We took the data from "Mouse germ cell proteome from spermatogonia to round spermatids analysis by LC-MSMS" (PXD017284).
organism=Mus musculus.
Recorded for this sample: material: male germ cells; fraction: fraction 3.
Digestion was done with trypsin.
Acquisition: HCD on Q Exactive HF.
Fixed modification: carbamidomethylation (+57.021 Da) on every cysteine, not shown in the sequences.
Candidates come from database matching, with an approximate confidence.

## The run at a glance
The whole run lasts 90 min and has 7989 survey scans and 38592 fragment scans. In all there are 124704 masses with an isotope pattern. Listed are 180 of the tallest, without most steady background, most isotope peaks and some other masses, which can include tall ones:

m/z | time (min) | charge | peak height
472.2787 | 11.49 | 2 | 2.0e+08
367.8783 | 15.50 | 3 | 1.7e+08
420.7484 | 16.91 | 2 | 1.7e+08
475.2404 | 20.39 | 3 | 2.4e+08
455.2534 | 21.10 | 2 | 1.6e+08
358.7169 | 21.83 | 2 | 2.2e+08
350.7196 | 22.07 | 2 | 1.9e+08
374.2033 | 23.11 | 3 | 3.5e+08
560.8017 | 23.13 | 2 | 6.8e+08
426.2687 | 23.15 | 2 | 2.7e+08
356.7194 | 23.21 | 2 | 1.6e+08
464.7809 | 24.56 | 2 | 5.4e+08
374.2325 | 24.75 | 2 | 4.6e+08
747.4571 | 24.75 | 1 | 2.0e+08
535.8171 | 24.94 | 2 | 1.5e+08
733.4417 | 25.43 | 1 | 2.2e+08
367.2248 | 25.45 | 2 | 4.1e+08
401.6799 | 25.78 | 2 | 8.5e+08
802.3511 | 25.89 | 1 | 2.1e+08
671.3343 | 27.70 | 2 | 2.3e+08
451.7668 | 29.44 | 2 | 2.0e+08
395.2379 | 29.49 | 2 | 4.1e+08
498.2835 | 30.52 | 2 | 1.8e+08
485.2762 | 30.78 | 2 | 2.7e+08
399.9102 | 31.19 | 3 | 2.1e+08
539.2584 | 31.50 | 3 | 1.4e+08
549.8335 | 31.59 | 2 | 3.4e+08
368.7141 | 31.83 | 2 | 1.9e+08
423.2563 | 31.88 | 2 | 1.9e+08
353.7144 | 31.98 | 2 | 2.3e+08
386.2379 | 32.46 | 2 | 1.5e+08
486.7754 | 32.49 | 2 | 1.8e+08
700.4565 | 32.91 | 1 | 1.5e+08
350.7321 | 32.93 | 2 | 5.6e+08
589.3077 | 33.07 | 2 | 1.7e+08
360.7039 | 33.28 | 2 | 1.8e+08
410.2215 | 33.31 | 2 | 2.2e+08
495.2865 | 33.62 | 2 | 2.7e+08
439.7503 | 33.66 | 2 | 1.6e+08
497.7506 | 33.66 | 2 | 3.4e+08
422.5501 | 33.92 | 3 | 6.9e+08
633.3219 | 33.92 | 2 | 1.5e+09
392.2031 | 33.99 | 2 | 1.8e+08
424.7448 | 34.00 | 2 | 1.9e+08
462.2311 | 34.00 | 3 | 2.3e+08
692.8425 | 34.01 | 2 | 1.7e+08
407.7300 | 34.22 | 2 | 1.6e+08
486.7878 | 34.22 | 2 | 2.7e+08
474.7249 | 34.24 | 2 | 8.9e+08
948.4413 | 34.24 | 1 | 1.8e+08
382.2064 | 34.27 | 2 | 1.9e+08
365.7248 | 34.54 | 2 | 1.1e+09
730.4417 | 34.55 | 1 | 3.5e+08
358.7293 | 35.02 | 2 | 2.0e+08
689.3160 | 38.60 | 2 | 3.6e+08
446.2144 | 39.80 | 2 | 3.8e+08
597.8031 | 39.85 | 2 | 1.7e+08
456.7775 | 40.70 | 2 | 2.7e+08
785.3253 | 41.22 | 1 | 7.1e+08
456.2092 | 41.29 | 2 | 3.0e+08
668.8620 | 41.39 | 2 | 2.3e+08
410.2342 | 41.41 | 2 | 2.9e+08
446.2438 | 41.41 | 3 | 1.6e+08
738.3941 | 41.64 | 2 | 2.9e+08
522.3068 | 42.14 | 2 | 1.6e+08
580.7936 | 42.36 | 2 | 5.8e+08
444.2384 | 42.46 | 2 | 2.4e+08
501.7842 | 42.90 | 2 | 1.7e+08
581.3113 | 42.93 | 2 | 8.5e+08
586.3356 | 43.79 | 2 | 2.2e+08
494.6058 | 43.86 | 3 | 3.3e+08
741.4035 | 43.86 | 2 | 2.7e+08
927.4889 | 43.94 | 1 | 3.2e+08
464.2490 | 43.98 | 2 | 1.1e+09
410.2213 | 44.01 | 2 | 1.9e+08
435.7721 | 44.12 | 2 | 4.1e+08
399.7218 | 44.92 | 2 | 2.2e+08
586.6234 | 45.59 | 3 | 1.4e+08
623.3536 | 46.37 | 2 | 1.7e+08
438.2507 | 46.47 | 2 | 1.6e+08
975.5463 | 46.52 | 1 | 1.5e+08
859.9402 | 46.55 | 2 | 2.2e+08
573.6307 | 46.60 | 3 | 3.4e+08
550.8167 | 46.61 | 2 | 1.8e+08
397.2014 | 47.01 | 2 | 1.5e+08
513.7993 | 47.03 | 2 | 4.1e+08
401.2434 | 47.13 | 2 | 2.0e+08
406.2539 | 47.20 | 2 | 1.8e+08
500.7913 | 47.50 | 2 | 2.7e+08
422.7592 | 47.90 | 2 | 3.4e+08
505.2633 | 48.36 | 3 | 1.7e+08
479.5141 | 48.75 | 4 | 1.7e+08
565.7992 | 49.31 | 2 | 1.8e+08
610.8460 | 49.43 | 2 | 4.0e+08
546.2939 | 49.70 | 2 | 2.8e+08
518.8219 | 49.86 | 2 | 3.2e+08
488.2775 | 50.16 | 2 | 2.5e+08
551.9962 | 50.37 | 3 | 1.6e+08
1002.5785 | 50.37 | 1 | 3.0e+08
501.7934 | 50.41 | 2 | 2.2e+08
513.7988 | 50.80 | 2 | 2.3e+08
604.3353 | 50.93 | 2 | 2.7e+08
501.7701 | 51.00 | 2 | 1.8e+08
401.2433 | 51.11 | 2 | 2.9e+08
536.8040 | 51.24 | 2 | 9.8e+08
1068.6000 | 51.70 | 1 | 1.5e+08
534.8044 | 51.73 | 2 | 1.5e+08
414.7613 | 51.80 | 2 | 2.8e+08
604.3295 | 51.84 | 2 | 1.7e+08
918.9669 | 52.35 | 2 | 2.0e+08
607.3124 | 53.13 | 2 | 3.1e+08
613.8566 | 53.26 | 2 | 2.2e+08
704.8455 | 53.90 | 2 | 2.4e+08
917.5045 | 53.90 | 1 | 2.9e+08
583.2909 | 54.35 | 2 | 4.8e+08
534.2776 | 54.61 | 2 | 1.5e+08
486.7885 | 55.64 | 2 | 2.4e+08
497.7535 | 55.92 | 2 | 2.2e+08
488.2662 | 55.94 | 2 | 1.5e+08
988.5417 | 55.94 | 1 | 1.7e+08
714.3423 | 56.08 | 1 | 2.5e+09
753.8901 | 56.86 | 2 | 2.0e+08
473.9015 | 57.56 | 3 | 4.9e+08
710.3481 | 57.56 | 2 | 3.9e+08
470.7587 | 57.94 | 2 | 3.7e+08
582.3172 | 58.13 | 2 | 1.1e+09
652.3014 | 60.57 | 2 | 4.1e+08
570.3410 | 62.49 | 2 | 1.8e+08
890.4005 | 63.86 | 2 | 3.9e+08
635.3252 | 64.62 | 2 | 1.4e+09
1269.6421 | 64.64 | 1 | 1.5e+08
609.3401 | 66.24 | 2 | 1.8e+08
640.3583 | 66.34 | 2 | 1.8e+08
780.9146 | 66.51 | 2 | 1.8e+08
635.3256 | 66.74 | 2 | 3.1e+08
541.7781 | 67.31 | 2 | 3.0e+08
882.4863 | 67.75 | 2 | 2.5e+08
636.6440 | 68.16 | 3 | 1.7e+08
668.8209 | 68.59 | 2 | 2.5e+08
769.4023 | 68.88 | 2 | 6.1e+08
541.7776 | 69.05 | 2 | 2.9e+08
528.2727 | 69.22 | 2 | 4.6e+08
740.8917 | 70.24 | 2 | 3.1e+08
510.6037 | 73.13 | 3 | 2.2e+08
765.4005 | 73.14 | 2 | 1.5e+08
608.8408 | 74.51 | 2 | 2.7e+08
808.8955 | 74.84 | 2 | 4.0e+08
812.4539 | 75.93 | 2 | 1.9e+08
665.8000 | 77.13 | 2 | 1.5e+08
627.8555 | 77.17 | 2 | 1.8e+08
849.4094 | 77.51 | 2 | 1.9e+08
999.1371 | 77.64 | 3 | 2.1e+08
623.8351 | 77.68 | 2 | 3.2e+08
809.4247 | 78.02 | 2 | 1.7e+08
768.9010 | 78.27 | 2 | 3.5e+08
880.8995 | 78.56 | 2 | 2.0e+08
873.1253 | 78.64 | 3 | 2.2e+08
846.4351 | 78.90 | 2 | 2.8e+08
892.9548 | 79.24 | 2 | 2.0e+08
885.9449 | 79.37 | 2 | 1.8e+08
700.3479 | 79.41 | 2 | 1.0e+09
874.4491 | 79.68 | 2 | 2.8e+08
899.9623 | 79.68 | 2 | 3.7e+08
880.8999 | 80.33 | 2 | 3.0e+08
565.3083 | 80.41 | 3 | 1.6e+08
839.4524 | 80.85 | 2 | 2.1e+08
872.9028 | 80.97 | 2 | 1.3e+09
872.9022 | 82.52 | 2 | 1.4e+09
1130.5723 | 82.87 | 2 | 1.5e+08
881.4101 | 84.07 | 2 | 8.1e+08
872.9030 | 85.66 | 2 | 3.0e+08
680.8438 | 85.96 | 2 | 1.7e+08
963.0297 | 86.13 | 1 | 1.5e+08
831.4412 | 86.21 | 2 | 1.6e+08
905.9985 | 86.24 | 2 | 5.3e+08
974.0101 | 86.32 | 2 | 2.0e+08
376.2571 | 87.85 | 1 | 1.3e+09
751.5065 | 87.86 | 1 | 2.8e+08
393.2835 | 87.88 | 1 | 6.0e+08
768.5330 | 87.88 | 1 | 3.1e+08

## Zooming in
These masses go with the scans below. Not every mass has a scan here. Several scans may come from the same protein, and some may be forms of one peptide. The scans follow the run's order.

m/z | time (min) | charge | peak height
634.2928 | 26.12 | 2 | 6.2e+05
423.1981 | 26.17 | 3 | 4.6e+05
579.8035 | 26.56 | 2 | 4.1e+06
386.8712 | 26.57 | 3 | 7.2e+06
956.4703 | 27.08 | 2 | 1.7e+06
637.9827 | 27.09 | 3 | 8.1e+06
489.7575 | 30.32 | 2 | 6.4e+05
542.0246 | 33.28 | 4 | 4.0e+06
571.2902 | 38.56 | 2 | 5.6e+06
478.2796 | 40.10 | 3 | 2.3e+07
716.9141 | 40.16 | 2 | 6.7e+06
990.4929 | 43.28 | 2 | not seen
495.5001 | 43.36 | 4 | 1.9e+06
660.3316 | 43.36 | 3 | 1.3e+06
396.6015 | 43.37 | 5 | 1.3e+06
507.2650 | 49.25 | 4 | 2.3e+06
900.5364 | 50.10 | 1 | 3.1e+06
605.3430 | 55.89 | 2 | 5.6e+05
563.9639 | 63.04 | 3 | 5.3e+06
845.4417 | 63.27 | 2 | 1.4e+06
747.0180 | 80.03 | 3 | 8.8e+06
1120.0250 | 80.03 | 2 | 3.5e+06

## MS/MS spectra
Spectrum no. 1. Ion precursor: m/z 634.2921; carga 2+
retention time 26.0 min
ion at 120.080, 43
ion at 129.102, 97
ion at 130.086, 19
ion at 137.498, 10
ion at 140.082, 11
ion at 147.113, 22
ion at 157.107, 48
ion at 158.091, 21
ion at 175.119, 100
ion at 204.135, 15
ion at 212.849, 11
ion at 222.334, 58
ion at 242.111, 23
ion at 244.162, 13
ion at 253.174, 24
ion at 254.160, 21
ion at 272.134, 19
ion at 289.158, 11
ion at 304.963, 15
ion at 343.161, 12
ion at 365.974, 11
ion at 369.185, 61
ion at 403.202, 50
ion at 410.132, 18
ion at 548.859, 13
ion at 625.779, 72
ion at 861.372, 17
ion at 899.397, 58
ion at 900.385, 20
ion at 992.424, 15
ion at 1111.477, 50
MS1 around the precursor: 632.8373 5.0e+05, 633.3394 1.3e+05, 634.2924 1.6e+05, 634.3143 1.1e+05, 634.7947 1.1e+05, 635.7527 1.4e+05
Peptide call: RPDGSSFNMTR (secure, 99%)
From: Fructose-bisphosphate aldolase (Aldoa, A6ZI44)
Annotation: y1 at 175.119, y8 at 899.397, y10 at 1111.477, b2 at 254.160, b3 at 369.185, b8 at 861.372, b9 at 992.424, y1-H2O at 157.107, y1-NH3 at 158.091, precursor-NH3^2 at 625.779, F immonium at 120.080

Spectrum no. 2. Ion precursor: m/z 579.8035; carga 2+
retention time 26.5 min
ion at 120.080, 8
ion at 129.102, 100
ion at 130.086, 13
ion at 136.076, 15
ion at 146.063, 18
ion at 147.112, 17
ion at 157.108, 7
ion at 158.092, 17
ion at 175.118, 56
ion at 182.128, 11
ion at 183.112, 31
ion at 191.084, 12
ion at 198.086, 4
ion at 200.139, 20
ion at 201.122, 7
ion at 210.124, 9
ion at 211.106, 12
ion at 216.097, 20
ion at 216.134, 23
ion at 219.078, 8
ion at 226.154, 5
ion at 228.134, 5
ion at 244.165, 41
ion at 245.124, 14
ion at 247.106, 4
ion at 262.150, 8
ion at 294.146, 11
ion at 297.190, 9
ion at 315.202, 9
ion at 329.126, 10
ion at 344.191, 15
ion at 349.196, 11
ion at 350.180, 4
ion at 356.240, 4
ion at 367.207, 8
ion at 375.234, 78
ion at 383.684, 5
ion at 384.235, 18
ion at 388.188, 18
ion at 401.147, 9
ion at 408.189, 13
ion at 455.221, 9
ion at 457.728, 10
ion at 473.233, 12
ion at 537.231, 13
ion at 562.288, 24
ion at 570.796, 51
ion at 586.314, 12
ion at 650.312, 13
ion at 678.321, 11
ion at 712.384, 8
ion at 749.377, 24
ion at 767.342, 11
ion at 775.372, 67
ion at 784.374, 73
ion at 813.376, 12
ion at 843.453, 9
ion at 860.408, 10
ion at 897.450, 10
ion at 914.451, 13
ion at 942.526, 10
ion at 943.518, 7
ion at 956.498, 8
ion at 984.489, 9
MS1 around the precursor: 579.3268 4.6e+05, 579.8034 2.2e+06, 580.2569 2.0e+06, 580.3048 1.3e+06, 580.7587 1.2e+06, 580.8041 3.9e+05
Peptide call: QVRPGMDLSR (secure, 99%)
From: Oxysterol-binding protein-related protein 8 (Osbpl8, B9EJ86)
Annotation: y1 at 175.118, y2 at 262.150, y3 at 375.234, y6 at 678.321, y7 at 775.372, y7^2 at 388.188, b2 at 228.134, b3 at 384.235, b7 at 784.374, b8 at 897.450, b9 at 984.489, y1-H2O at 157.108, y1-NH3 at 158.092, y2-NH3 at 245.124, y4-NH3 at 473.233, y8-NH3 at 914.451, y8-NH3^2 at 457.728, b2-H2O at 210.124, b2-NH3 at 211.106, b3-NH3 at 367.207, b7-NH3 at 767.342, b7-H2O^2 at 383.684, a2 at 200.139, a3 at 356.240, a9 at 956.498, precursor-H2O^2 at 570.796, int LS-H2O at 183.112, int LS at 201.122, int PGMD at 401.147
Apparently also in the isolation window: MSQYLENM[Oxidation]K (2+), giving y1 at 147.112, b2 at 219.078, y2 at 294.146, y3 at 408.189, y4 at 537.231, y5 at 650.312, y6 at 813.376

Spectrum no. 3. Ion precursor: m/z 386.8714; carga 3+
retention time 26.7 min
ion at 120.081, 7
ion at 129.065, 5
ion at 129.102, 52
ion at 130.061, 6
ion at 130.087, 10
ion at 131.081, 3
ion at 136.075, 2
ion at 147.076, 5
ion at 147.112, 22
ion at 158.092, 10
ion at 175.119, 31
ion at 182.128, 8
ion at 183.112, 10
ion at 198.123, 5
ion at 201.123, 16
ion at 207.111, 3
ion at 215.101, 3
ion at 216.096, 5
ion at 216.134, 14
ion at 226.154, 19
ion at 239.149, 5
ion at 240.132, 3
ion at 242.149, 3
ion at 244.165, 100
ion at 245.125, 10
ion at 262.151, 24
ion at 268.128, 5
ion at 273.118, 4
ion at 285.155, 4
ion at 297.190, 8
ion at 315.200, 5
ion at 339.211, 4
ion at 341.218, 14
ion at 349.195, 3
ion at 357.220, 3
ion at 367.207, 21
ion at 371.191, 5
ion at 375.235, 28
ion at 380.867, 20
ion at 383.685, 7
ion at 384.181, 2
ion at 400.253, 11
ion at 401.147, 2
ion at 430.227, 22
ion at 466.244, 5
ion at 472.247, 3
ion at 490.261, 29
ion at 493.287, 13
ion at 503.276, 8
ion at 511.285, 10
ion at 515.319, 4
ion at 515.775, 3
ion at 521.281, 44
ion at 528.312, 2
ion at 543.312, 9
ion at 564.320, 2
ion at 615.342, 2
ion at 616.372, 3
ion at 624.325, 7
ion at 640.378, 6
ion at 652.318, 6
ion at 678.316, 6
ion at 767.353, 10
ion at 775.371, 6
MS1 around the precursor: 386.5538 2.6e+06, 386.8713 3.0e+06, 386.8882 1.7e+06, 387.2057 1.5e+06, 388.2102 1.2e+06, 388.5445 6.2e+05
Same neutral mass as scan 2, at another charge and at about the same time. Recurring here: that scan's y1, y2, y3, y6 and y7.
Peptide call: QVRPGMDLSR (secure, 99%)
From: Oxysterol-binding protein-related protein 8 (Osbpl8, B9EJ86)
Annotation: y1 at 175.119, y2 at 262.151, y3 at 375.235, y4 at 490.261, y6 at 678.316, y7 at 775.371, y8^2 at 466.244, y9^2 at 515.775, y1-NH3 at 158.092, y2-NH3 at 245.125, y3-H2O at 357.220, y4-H2O at 472.247, b3-NH3 at 367.207, b5-NH3 at 521.281, b6-NH3 at 652.318, b7-NH3 at 767.353, b7-H2O^2 at 383.685, b7-NH3^2 at 384.181, precursor-H2O^3 at 380.867, int PGMD at 401.147
Apparently also in the isolation window: SKVDISQGVPK (3+), giving y1 at 147.112, b2 at 216.134, y2 at 244.165, b3 at 315.200, y4 at 400.253, b4 at 430.227, y5 at 528.312, b5 at 543.312, y6 at 615.342

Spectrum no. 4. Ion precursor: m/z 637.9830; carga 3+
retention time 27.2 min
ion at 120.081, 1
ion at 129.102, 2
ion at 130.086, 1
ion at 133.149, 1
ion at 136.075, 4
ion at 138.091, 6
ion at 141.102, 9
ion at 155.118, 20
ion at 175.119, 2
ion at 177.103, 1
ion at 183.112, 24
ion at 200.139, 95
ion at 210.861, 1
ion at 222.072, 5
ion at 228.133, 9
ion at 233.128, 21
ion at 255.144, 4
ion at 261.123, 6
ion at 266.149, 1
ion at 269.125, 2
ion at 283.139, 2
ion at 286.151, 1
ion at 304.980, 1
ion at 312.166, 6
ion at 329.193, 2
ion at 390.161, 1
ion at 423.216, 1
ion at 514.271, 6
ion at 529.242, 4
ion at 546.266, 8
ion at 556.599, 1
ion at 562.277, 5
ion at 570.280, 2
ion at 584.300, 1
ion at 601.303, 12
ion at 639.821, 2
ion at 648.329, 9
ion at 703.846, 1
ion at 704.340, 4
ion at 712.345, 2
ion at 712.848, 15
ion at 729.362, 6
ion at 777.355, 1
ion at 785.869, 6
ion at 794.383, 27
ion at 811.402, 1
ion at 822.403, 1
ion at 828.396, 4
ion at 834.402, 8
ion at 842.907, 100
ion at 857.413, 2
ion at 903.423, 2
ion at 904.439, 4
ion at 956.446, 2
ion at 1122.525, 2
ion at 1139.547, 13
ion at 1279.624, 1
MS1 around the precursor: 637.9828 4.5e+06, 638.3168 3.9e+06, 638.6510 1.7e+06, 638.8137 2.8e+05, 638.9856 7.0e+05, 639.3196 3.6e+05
Peptide call: NLPYERPGQQQSGQGPR (secure, 99%)
From: PAS domain containing repressor 1 (Pasd1, J9JI72)
Annotation: y1 at 175.119, y3 at 329.193, y5 at 514.271, y6 at 601.303, y7 at 729.362, y8 at 857.413, y11 at 1139.547, y11^2 at 570.280, y12^2 at 648.329, y13^2 at 712.848, y14^2 at 794.383, y15^2 at 842.907, y15^3 at 562.277, b2 at 228.133, y2-NH3 at 255.144, y3-NH3 at 312.166, y11-NH3 at 1122.525, y12-NH3^2 at 639.821, y13-H2O^2 at 703.846, y13-NH3^2 at 704.340, y14-NH3^2 at 785.869, y15-NH3^2 at 834.402, a2 at 200.139, int PY-CO at 233.128, int PY at 261.123, int PGQ at 283.139, int ER at 286.151, int PYE at 390.161, int PYER at 546.266, Y immonium at 136.075

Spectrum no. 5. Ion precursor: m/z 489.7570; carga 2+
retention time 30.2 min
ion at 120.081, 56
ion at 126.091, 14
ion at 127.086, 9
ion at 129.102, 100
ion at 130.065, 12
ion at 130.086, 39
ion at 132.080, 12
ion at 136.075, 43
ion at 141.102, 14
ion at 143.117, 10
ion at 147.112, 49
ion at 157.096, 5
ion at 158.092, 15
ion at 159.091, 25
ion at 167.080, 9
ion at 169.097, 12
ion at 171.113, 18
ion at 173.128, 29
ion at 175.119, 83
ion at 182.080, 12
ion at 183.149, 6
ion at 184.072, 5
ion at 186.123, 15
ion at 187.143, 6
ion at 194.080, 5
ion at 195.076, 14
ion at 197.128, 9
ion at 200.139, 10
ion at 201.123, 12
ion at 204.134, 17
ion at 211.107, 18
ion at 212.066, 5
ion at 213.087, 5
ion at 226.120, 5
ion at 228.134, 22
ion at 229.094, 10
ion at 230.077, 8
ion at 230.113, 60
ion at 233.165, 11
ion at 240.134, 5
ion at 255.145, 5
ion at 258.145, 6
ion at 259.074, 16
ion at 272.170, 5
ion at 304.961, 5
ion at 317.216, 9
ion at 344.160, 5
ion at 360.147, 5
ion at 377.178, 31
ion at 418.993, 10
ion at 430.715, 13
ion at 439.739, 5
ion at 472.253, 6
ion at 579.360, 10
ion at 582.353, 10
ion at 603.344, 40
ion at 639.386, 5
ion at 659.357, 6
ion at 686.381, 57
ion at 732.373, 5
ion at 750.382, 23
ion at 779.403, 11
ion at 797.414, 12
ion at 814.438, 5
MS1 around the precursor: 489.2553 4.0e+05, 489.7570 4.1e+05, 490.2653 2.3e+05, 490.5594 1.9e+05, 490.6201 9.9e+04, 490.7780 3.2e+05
Peptide call: unknown

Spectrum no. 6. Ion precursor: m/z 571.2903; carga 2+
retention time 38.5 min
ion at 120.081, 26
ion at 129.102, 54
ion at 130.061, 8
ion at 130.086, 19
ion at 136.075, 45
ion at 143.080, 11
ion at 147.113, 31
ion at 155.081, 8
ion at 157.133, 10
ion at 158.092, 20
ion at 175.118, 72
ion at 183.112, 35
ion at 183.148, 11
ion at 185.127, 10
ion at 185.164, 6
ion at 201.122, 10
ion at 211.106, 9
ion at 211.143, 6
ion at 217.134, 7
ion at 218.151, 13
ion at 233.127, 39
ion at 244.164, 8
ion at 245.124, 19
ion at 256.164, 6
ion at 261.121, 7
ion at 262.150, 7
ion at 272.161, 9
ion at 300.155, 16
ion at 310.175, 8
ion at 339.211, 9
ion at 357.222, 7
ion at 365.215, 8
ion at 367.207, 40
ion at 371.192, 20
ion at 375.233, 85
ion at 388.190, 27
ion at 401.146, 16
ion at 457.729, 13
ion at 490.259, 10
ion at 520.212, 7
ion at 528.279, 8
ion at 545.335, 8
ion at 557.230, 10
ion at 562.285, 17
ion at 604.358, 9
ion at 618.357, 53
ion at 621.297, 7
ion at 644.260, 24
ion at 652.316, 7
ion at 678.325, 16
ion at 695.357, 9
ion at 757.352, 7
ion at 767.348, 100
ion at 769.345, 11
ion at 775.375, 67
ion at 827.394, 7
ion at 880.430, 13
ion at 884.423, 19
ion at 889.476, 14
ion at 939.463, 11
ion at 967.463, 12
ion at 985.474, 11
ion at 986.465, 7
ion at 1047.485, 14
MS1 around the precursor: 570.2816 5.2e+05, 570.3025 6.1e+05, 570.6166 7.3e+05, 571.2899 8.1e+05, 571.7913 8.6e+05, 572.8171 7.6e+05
Compared with scan 3, this peptide measures about 17.03 Da lighter. Recurring here: that scan's y1, y2, y3, y4, y6 and y7.
Peptide call: [Gln->pyro-Glu]-QVRPGMDLSR (secure, 99%)
From: Oxysterol-binding protein-related protein 8 (Osbpl8, B9EJ86)
Annotation: y1 at 175.118, y2 at 262.150, y3 at 375.233, y4 at 490.259, y5 at 621.297, y6 at 678.325, y7 at 775.375, y7^2 at 388.190, b2 at 211.106, b3 at 367.207, b6 at 652.316, b7 at 767.348, b8 at 880.430, b9 at 967.463, y1-NH3 at 158.092, y2-NH3 at 245.124, y3-H2O at 357.222, y8-NH3^2 at 457.729, a2 at 183.112, a3 at 339.211, a9 at 939.463, precursor-H2O^2 at 562.285, int PG at 155.081, int LS at 201.122, int PGMD at 401.146

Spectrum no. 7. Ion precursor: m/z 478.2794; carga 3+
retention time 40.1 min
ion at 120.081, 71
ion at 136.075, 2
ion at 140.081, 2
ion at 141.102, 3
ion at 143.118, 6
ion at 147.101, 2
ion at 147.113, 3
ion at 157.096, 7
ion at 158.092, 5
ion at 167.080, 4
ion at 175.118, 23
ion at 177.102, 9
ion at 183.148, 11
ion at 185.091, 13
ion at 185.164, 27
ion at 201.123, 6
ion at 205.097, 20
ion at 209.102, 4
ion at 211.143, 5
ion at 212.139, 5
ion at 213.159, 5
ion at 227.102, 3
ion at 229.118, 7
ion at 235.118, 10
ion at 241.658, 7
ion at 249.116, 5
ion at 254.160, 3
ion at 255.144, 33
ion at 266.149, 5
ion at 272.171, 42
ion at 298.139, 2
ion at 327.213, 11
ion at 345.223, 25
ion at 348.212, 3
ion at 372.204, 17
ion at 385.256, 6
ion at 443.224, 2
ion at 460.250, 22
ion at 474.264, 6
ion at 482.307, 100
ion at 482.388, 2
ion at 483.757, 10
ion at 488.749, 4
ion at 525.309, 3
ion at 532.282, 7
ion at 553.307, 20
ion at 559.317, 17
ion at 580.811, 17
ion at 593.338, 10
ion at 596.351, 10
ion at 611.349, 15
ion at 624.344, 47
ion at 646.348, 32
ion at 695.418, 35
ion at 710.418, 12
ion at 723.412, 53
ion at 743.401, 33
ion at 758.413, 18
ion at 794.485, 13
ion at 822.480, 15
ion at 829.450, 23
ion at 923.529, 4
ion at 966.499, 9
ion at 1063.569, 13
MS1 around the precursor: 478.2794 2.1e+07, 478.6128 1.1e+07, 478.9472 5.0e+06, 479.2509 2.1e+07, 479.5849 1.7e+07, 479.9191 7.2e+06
Peptide call: AVRPEAVVEPIPR (secure, 99%)
From: PAS domain containing repressor 1 (Pasd1, J9JI72)
Annotation: y1 at 175.118, y2 at 272.171, y3 at 385.256, y4 at 482.307, y4^2 at 241.658, y5 at 611.349, y6 at 710.418, b3 at 327.213, b5 at 553.307, b6 at 624.344, b7 at 723.412, b8 at 822.480, y1-NH3 at 158.092, y2-H2O at 254.160, y2-NH3 at 255.144, y5-H2O at 593.338, a2 at 143.118, a5 at 525.309, a6 at 596.351, a7 at 695.418, a8 at 794.485, int PI-CO at 183.148, int VE-CO at 201.123, int PI at 211.143, int PE at 227.102, int VE at 229.118, int PEA at 298.139

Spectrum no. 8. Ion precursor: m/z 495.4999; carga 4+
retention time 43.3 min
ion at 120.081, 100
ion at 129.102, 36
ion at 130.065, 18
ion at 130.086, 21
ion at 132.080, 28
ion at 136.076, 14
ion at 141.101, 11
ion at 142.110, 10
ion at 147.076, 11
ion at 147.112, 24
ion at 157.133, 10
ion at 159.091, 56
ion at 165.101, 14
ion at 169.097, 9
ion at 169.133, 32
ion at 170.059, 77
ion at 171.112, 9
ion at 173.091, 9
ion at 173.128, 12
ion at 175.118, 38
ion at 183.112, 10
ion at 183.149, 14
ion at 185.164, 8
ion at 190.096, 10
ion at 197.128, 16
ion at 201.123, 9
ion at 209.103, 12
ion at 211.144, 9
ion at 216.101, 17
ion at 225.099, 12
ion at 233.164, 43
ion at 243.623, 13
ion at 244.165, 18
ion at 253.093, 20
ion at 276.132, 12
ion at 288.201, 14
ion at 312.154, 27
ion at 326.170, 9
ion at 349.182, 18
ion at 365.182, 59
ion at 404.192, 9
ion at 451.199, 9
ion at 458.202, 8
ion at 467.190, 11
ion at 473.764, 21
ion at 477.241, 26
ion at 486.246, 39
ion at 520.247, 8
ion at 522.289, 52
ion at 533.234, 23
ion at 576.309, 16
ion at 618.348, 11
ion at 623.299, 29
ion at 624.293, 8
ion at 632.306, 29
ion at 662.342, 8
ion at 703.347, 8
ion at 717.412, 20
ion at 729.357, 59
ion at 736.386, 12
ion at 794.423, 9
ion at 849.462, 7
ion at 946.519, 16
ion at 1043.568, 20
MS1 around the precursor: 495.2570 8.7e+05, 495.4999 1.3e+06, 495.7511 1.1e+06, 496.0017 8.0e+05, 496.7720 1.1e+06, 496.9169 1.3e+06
Peptide call: WETPVDHAPPLLHHSSR (secure, 99%)
From: PAS domain containing repressor 1 (Pasd1, J9JI72)
Annotation: y1 at 175.118, y3 at 349.182, y4 at 486.246, y4^2 at 243.623, y5 at 623.299, y5^2 at 312.154, y6 at 736.386, y7 at 849.462, y8 at 946.519, y8^2 at 473.764, y9 at 1043.568, y9^2 at 522.289, int PVDHA at 520.247, W immonium at 159.091

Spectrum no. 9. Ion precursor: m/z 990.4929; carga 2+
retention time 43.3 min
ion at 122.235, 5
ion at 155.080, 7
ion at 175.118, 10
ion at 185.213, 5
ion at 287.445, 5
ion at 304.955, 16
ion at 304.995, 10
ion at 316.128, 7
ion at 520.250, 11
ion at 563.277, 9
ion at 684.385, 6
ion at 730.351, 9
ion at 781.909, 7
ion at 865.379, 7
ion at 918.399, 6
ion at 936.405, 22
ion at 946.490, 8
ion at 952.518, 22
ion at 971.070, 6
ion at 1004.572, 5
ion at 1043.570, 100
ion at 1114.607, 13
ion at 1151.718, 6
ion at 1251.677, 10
Peptide call: WETPVDHAPPLLHHSSR with an M+1 precursor (probable, 90%)
From: PAS domain containing repressor 1 (Pasd1, J9JI72)
Annotation: y1 at 175.118, y9 at 1043.570, y10 at 1114.607, y14^2 at 781.909, b2 at 316.128, b7 at 865.379, b8-H2O at 918.399, int PVDHA at 520.250

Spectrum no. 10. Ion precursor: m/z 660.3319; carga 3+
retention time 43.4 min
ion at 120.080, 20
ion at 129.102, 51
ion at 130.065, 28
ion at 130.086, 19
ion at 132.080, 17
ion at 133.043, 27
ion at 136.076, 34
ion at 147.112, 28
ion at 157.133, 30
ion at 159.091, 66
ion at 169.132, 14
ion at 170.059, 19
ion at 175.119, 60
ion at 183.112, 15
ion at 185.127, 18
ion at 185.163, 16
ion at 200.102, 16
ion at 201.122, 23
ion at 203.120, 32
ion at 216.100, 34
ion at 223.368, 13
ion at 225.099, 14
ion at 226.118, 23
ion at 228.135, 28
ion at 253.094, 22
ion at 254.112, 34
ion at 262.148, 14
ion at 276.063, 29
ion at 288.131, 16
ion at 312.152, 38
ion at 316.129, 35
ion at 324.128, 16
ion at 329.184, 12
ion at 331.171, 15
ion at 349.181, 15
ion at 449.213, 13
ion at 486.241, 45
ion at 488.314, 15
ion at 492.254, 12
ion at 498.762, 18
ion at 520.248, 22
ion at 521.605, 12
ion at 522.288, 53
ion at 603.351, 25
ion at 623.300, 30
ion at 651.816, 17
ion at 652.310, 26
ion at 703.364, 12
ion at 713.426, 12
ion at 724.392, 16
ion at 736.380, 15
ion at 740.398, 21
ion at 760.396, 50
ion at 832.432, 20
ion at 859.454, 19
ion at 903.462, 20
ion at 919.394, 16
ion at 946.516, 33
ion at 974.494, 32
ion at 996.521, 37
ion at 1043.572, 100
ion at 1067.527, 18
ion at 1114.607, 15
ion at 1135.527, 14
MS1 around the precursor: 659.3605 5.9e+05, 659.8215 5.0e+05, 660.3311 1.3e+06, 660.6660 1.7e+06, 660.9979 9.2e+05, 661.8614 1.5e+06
Same neutral mass as scan 8, in a different charge state and at about the same time. The peaks in common include that scan's y3, y4, y5, y5^2, y6, y8, y9 and y9^2.
Peptide call: WETPVDHAPPLLHHSSR (secure, 99%)
From: PAS domain containing repressor 1 (Pasd1, J9JI72)
Annotation: y1 at 175.119, y2 at 262.148, y3 at 349.181, y4 at 486.241, y5 at 623.300, y5^2 at 312.152, y6 at 736.380, y8 at 946.516, y9 at 1043.572, y9^2 at 522.288, y10 at 1114.607, y14^3 at 521.605, y15^2 at 832.432, b2 at 316.129, y3-H2O at 331.171, a2 at 288.131, int DHA at 324.128, int PVDH at 449.213, int PVDHA at 520.248, W immonium at 159.091

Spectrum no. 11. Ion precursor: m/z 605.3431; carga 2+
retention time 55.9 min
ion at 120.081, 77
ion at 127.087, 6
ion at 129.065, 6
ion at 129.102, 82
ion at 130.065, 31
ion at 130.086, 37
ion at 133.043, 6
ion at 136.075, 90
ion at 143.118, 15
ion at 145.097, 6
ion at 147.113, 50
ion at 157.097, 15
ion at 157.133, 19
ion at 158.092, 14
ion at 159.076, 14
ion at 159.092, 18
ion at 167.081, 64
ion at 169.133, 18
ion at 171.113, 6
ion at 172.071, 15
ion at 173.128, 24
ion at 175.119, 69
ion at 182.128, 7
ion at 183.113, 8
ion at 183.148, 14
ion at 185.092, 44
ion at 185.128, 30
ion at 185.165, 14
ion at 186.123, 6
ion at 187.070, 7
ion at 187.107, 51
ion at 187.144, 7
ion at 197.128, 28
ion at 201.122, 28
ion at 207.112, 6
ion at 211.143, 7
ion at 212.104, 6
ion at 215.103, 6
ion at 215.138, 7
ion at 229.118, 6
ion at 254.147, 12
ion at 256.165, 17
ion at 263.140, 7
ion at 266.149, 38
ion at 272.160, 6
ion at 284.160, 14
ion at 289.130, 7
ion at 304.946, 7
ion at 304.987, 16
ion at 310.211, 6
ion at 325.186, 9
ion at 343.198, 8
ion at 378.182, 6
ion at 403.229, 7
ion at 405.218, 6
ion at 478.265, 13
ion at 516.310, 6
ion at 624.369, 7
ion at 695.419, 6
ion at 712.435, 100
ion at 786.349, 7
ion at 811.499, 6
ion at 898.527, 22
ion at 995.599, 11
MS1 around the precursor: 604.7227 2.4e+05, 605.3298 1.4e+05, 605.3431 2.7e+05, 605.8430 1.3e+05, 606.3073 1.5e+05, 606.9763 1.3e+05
Peptide call: DVPSVPVLNAAK (secure, 99%)
From: Calmodulin-regulated spectrin-associated protein 2 (Camsap2, Q8C1B1)
Annotation: y1 at 147.113, y4 at 403.229, y5 at 516.310, y7 at 712.435, y8 at 811.499, y9 at 898.527, y10 at 995.599, b2 at 215.103, y1-H2O at 129.102, y1-NH3 at 130.086, y2-NH3 at 201.122, y3-NH3 at 272.160, y7-NH3 at 695.419, a2 at 187.107, a3 at 284.160, int PVL at 310.211

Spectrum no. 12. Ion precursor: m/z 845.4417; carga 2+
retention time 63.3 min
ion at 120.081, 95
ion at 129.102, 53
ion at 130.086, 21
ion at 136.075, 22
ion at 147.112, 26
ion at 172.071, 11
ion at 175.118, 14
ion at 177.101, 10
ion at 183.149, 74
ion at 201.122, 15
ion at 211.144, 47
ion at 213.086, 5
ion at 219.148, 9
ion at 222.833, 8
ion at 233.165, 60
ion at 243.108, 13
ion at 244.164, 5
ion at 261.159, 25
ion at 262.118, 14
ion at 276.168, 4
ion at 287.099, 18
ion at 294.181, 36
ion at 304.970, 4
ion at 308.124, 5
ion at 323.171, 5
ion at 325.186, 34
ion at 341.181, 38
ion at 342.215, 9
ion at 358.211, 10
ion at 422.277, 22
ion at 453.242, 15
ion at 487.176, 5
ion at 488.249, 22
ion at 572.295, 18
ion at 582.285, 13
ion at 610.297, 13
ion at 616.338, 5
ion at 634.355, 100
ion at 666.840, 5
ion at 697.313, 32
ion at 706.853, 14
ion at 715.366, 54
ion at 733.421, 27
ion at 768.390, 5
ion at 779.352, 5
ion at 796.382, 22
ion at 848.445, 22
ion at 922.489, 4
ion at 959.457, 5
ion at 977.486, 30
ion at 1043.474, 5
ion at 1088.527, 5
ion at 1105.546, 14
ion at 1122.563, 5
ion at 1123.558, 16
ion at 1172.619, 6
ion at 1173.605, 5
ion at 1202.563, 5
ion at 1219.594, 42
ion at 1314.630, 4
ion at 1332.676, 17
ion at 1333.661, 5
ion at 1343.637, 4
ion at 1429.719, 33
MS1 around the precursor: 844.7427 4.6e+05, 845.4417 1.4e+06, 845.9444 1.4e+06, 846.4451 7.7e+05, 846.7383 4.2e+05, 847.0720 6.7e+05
Peptide call: LFPLNQEDVPDKFK (secure, 99%)
From: Translation initiation factor eIF2B subunit alpha (Eif2b1, Q99LC8)
Annotation: y1 at 147.112, y2 at 294.181, y3 at 422.277, y5 at 634.355, y6 at 733.421, y7 at 848.445, y8 at 977.486, y9 at 1105.546, y10 at 1219.594, y10^2 at 610.297, y11 at 1332.676, y11^2 at 666.840, y12 at 1429.719, y12^2 at 715.366, b2 at 261.159, b3 at 358.211, y1-H2O at 129.102, y1-NH3 at 130.086, y2-H2O at 276.168, y5-H2O at 616.338, y9-NH3 at 1088.527, y10-NH3 at 1202.563, y12-NH3^2 at 706.853, a2 at 233.165, int PL-CO at 183.149, int PL at 211.144, int PD at 213.086, int NQ at 243.108, int PLN at 325.186, int PDK at 341.181, int PLNQ at 453.242, int NQED at 487.176, int PDKF at 488.249, int PLNQE at 582.285, int PLNQED at 697.313, F immonium at 120.081

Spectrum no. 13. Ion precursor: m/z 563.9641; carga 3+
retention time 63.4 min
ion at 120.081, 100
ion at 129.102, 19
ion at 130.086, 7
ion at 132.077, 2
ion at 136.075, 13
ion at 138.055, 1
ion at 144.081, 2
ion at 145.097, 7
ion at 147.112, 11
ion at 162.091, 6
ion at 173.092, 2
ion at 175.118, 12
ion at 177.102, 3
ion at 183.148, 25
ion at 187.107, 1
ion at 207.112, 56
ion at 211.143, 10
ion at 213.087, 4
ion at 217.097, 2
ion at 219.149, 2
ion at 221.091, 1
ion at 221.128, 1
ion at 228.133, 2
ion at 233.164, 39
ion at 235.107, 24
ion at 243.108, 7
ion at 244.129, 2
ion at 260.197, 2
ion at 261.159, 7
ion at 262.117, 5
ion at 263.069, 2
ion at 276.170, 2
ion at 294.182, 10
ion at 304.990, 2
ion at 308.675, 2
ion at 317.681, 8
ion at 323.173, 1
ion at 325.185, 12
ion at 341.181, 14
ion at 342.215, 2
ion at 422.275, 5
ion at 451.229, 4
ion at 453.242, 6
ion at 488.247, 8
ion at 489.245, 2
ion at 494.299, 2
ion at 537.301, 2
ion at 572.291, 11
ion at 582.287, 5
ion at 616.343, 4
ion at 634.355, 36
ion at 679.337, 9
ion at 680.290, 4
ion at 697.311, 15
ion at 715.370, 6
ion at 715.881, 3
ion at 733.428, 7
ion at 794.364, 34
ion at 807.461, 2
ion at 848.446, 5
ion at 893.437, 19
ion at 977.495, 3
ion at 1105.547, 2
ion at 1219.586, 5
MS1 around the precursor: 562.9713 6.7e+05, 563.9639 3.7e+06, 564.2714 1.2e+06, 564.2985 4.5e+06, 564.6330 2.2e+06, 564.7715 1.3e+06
The same neutral mass as scan 12, at another charge and at about the same time. The peaks in common include scan 12's y3, y5, y6, y7, y8, y9, y10 and y12^2.
Peptide call: LFPLNQEDVPDKFK (secure, 99%)
From: Translation initiation factor eIF2B subunit alpha (Eif2b1, Q99LC8)
Annotation: y1 at 147.112, y2 at 294.182, y3 at 422.275, y4 at 537.301, y5 at 634.355, y5^2 at 317.681, y6 at 733.428, y7 at 848.446, y8 at 977.495, y8^2 at 489.245, y9 at 1105.547, y10 at 1219.586, y12^2 at 715.370, b2 at 261.159, y1-H2O at 129.102, y1-NH3 at 130.086, y2-H2O at 276.170, y5-H2O at 616.343, y5-H2O^2 at 308.675, a2 at 233.164, int PL-CO at 183.148, int PL at 211.143, int PD at 213.087, int LN at 228.133, int NQ at 243.108, int DK at 244.129, int PLN at 325.185, int PDK at 341.181, int PLNQ at 453.242, int PDKF at 488.247, int PLNQE at 582.287, int PLNQED at 697.311, F immonium at 120.081

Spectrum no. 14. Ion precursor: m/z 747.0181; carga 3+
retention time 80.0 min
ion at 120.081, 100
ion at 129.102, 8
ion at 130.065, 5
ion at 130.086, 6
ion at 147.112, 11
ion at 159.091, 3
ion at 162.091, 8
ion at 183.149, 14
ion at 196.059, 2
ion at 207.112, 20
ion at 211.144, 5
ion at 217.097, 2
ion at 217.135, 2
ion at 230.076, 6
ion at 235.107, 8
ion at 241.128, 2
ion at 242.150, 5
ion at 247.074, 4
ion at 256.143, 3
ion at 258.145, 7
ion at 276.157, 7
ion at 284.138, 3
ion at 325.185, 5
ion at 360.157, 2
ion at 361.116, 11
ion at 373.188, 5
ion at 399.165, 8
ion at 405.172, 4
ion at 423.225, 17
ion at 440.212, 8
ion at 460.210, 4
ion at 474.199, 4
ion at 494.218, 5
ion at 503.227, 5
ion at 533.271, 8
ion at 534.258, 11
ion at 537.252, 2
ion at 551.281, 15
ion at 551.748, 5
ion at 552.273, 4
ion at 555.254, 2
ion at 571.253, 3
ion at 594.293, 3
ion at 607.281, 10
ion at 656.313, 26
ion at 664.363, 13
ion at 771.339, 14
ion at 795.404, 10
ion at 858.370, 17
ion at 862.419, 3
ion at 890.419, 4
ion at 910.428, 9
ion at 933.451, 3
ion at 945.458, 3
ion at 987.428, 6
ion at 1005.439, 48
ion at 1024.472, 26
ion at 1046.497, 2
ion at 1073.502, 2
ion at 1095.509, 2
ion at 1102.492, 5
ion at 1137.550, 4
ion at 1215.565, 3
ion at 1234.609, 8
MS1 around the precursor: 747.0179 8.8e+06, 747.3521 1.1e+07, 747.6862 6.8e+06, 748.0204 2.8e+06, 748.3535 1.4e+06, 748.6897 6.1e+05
Peptide call: FSDTRPWDPLNDMIQFEK (secure, 99%)
From: Oxysterol-binding protein-related protein 8 (Osbpl8, B9EJ86)
Annotation: y1 at 147.112, y2 at 276.157, y3 at 423.225, y4 at 551.281, y5 at 664.363, y6 at 795.404, y7 at 910.428, y8 at 1024.472, y9 at 1137.550, y10 at 1234.609, y15^2 at 945.458, y17^2 at 1046.497, b2 at 235.107, b5 at 607.281, b7 at 890.419, b8 at 1005.439, b8^2 at 503.227, b9 at 1102.492, b9^2 at 551.748, b10 at 1215.565, y1-H2O at 129.102, y1-NH3 at 130.086, y2-H2O at 258.145, y4-H2O at 533.271, y4-NH3 at 534.258, b2-H2O at 217.097, b8-H2O at 987.428, b8-H2O^2 at 494.218, b11-H2O^2 at 656.313, a2 at 207.112, a7 at 862.419, int PL-CO at 183.149, int PL at 211.144, int ND at 230.076, int IQ at 242.150, int DM at 247.074, int PW-CO at 256.143, int PW at 284.138, int PLN at 325.185, int DMI at 360.157, int NDM at 361.116, int MIQ at 373.188, int PWD at 399.165, int QFE at 405.172, int DPLN at 440.212, int SDTR at 460.210, int LNDM at 474.199, int PLNDM at 571.253, F immonium at 120.081, W immonium at 159.091

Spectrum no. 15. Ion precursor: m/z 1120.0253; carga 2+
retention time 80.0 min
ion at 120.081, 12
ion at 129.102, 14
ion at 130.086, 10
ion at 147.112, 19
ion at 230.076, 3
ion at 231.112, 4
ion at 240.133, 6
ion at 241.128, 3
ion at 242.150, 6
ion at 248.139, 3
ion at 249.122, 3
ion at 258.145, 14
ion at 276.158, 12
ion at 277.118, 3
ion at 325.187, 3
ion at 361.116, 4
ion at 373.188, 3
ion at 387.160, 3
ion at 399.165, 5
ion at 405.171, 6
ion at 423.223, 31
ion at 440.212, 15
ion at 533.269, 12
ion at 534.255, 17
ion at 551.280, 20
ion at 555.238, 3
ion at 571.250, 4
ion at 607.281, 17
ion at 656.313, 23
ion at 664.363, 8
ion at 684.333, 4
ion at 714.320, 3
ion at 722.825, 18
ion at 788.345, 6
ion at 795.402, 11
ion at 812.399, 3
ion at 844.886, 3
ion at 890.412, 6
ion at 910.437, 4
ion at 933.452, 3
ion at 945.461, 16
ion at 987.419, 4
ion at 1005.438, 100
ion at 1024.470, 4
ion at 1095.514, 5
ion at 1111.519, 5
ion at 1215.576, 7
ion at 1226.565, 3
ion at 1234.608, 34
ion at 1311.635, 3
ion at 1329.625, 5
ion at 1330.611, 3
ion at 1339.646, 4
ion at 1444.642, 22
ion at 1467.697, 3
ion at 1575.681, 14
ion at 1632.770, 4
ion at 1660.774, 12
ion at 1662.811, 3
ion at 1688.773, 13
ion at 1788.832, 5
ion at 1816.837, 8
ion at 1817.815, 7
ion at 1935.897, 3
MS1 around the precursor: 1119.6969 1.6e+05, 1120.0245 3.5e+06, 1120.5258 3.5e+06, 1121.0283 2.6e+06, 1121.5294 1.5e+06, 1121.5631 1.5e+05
Same neutral mass as scan 14, in a different charge state and at about the same time. Shared peaks include that scan's y3, y4, y5, y6, y7, y8, y10 and y15^2.
Peptide call: FSDTRPWDPLNDMIQFEK (secure, 99%)
From: Oxysterol-binding protein-related protein 8 (Osbpl8, B9EJ86)
Annotation: y1 at 147.112, y2 at 276.158, y3 at 423.223, y4 at 551.280, y5 at 664.363, y6 at 795.402, y7 at 910.437, y8 at 1024.470, y10 at 1234.608, y13 at 1632.770, y15^2 at 945.461, b5 at 607.281, b7 at 890.412, b8 at 1005.438, b10 at 1215.576, b11 at 1329.625, b12 at 1444.642, b12^2 at 722.825, b13 at 1575.681, b13^2 at 788.345, b14 at 1688.773, b14^2 at 844.886, b15 at 1816.837, y1-H2O at 129.102, y1-NH3 at 130.086, y2-H2O at 258.145, y4-H2O at 533.269, y4-NH3 at 534.255, b8-H2O at 987.419, b11-H2O^2 at 656.313, a14 at 1660.774, a15 at 1788.832, precursor-NH3^2 at 1111.519, int ND at 230.076, int IQ at 242.150, int FE-CO at 249.122, int FE at 277.118, int PLN at 325.187, int NDM at 361.116, int MIQ at 373.188, int PWD at 399.165, int DPLN at 440.212, int PLNDM at 571.250, int PLNDMI at 684.333, F immonium at 120.081

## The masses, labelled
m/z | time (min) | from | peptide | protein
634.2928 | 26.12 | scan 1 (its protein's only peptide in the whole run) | RPDGSSFNMTR | Aldoa (rests on one peptide)
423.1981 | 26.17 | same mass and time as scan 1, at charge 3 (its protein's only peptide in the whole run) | RPDGSSFNMTR | Aldoa (rests on one peptide)
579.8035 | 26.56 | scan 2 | QVRPGMDLSR | Osbpl8
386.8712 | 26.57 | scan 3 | QVRPGMDLSR | Osbpl8
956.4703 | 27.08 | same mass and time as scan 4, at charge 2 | NLPYERPGQQQSGQGPR | Pasd1
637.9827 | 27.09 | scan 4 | NLPYERPGQQQSGQGPR | Pasd1
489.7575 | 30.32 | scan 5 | unassigned | -
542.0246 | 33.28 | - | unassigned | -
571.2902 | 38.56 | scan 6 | [Gln->pyro-Glu]-QVRPGMDLSR | Osbpl8
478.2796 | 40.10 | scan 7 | AVRPEAVVEPIPR | Pasd1
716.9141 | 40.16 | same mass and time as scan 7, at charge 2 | AVRPEAVVEPIPR | Pasd1
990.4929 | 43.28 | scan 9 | WETPVDHAPPLLHHSSR with an M+1 precursor | Pasd1
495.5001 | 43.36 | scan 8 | WETPVDHAPPLLHHSSR | Pasd1
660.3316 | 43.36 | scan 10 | WETPVDHAPPLLHHSSR | Pasd1
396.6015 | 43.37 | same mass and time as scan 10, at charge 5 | WETPVDHAPPLLHHSSR | Pasd1
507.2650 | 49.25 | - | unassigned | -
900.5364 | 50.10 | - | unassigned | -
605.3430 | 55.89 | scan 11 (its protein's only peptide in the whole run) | DVPSVPVLNAAK | Camsap2 (rests on one peptide)
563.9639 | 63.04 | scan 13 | LFPLNQEDVPDKFK | Eif2b1
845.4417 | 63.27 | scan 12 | LFPLNQEDVPDKFK | Eif2b1
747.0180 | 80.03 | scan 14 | FSDTRPWDPLNDMIQFEK | Osbpl8
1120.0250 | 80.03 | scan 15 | FSDTRPWDPLNDMIQFEK | Osbpl8

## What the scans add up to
- Scans 2, 3, 6, 14 and 15: 2 peptides of Oxysterol-binding protein-related protein 8 (Osbpl8, B9EJ86). These scans cover residues 413-422 and 745-762 of its 889 residues.
- Scans 4, 7, 8, 9 and 10: 3 peptides of PAS domain containing repressor 1 (Pasd1, J9JI72). These scans cover residues 480-492, 560-576 and 615-631 of its 758 residues.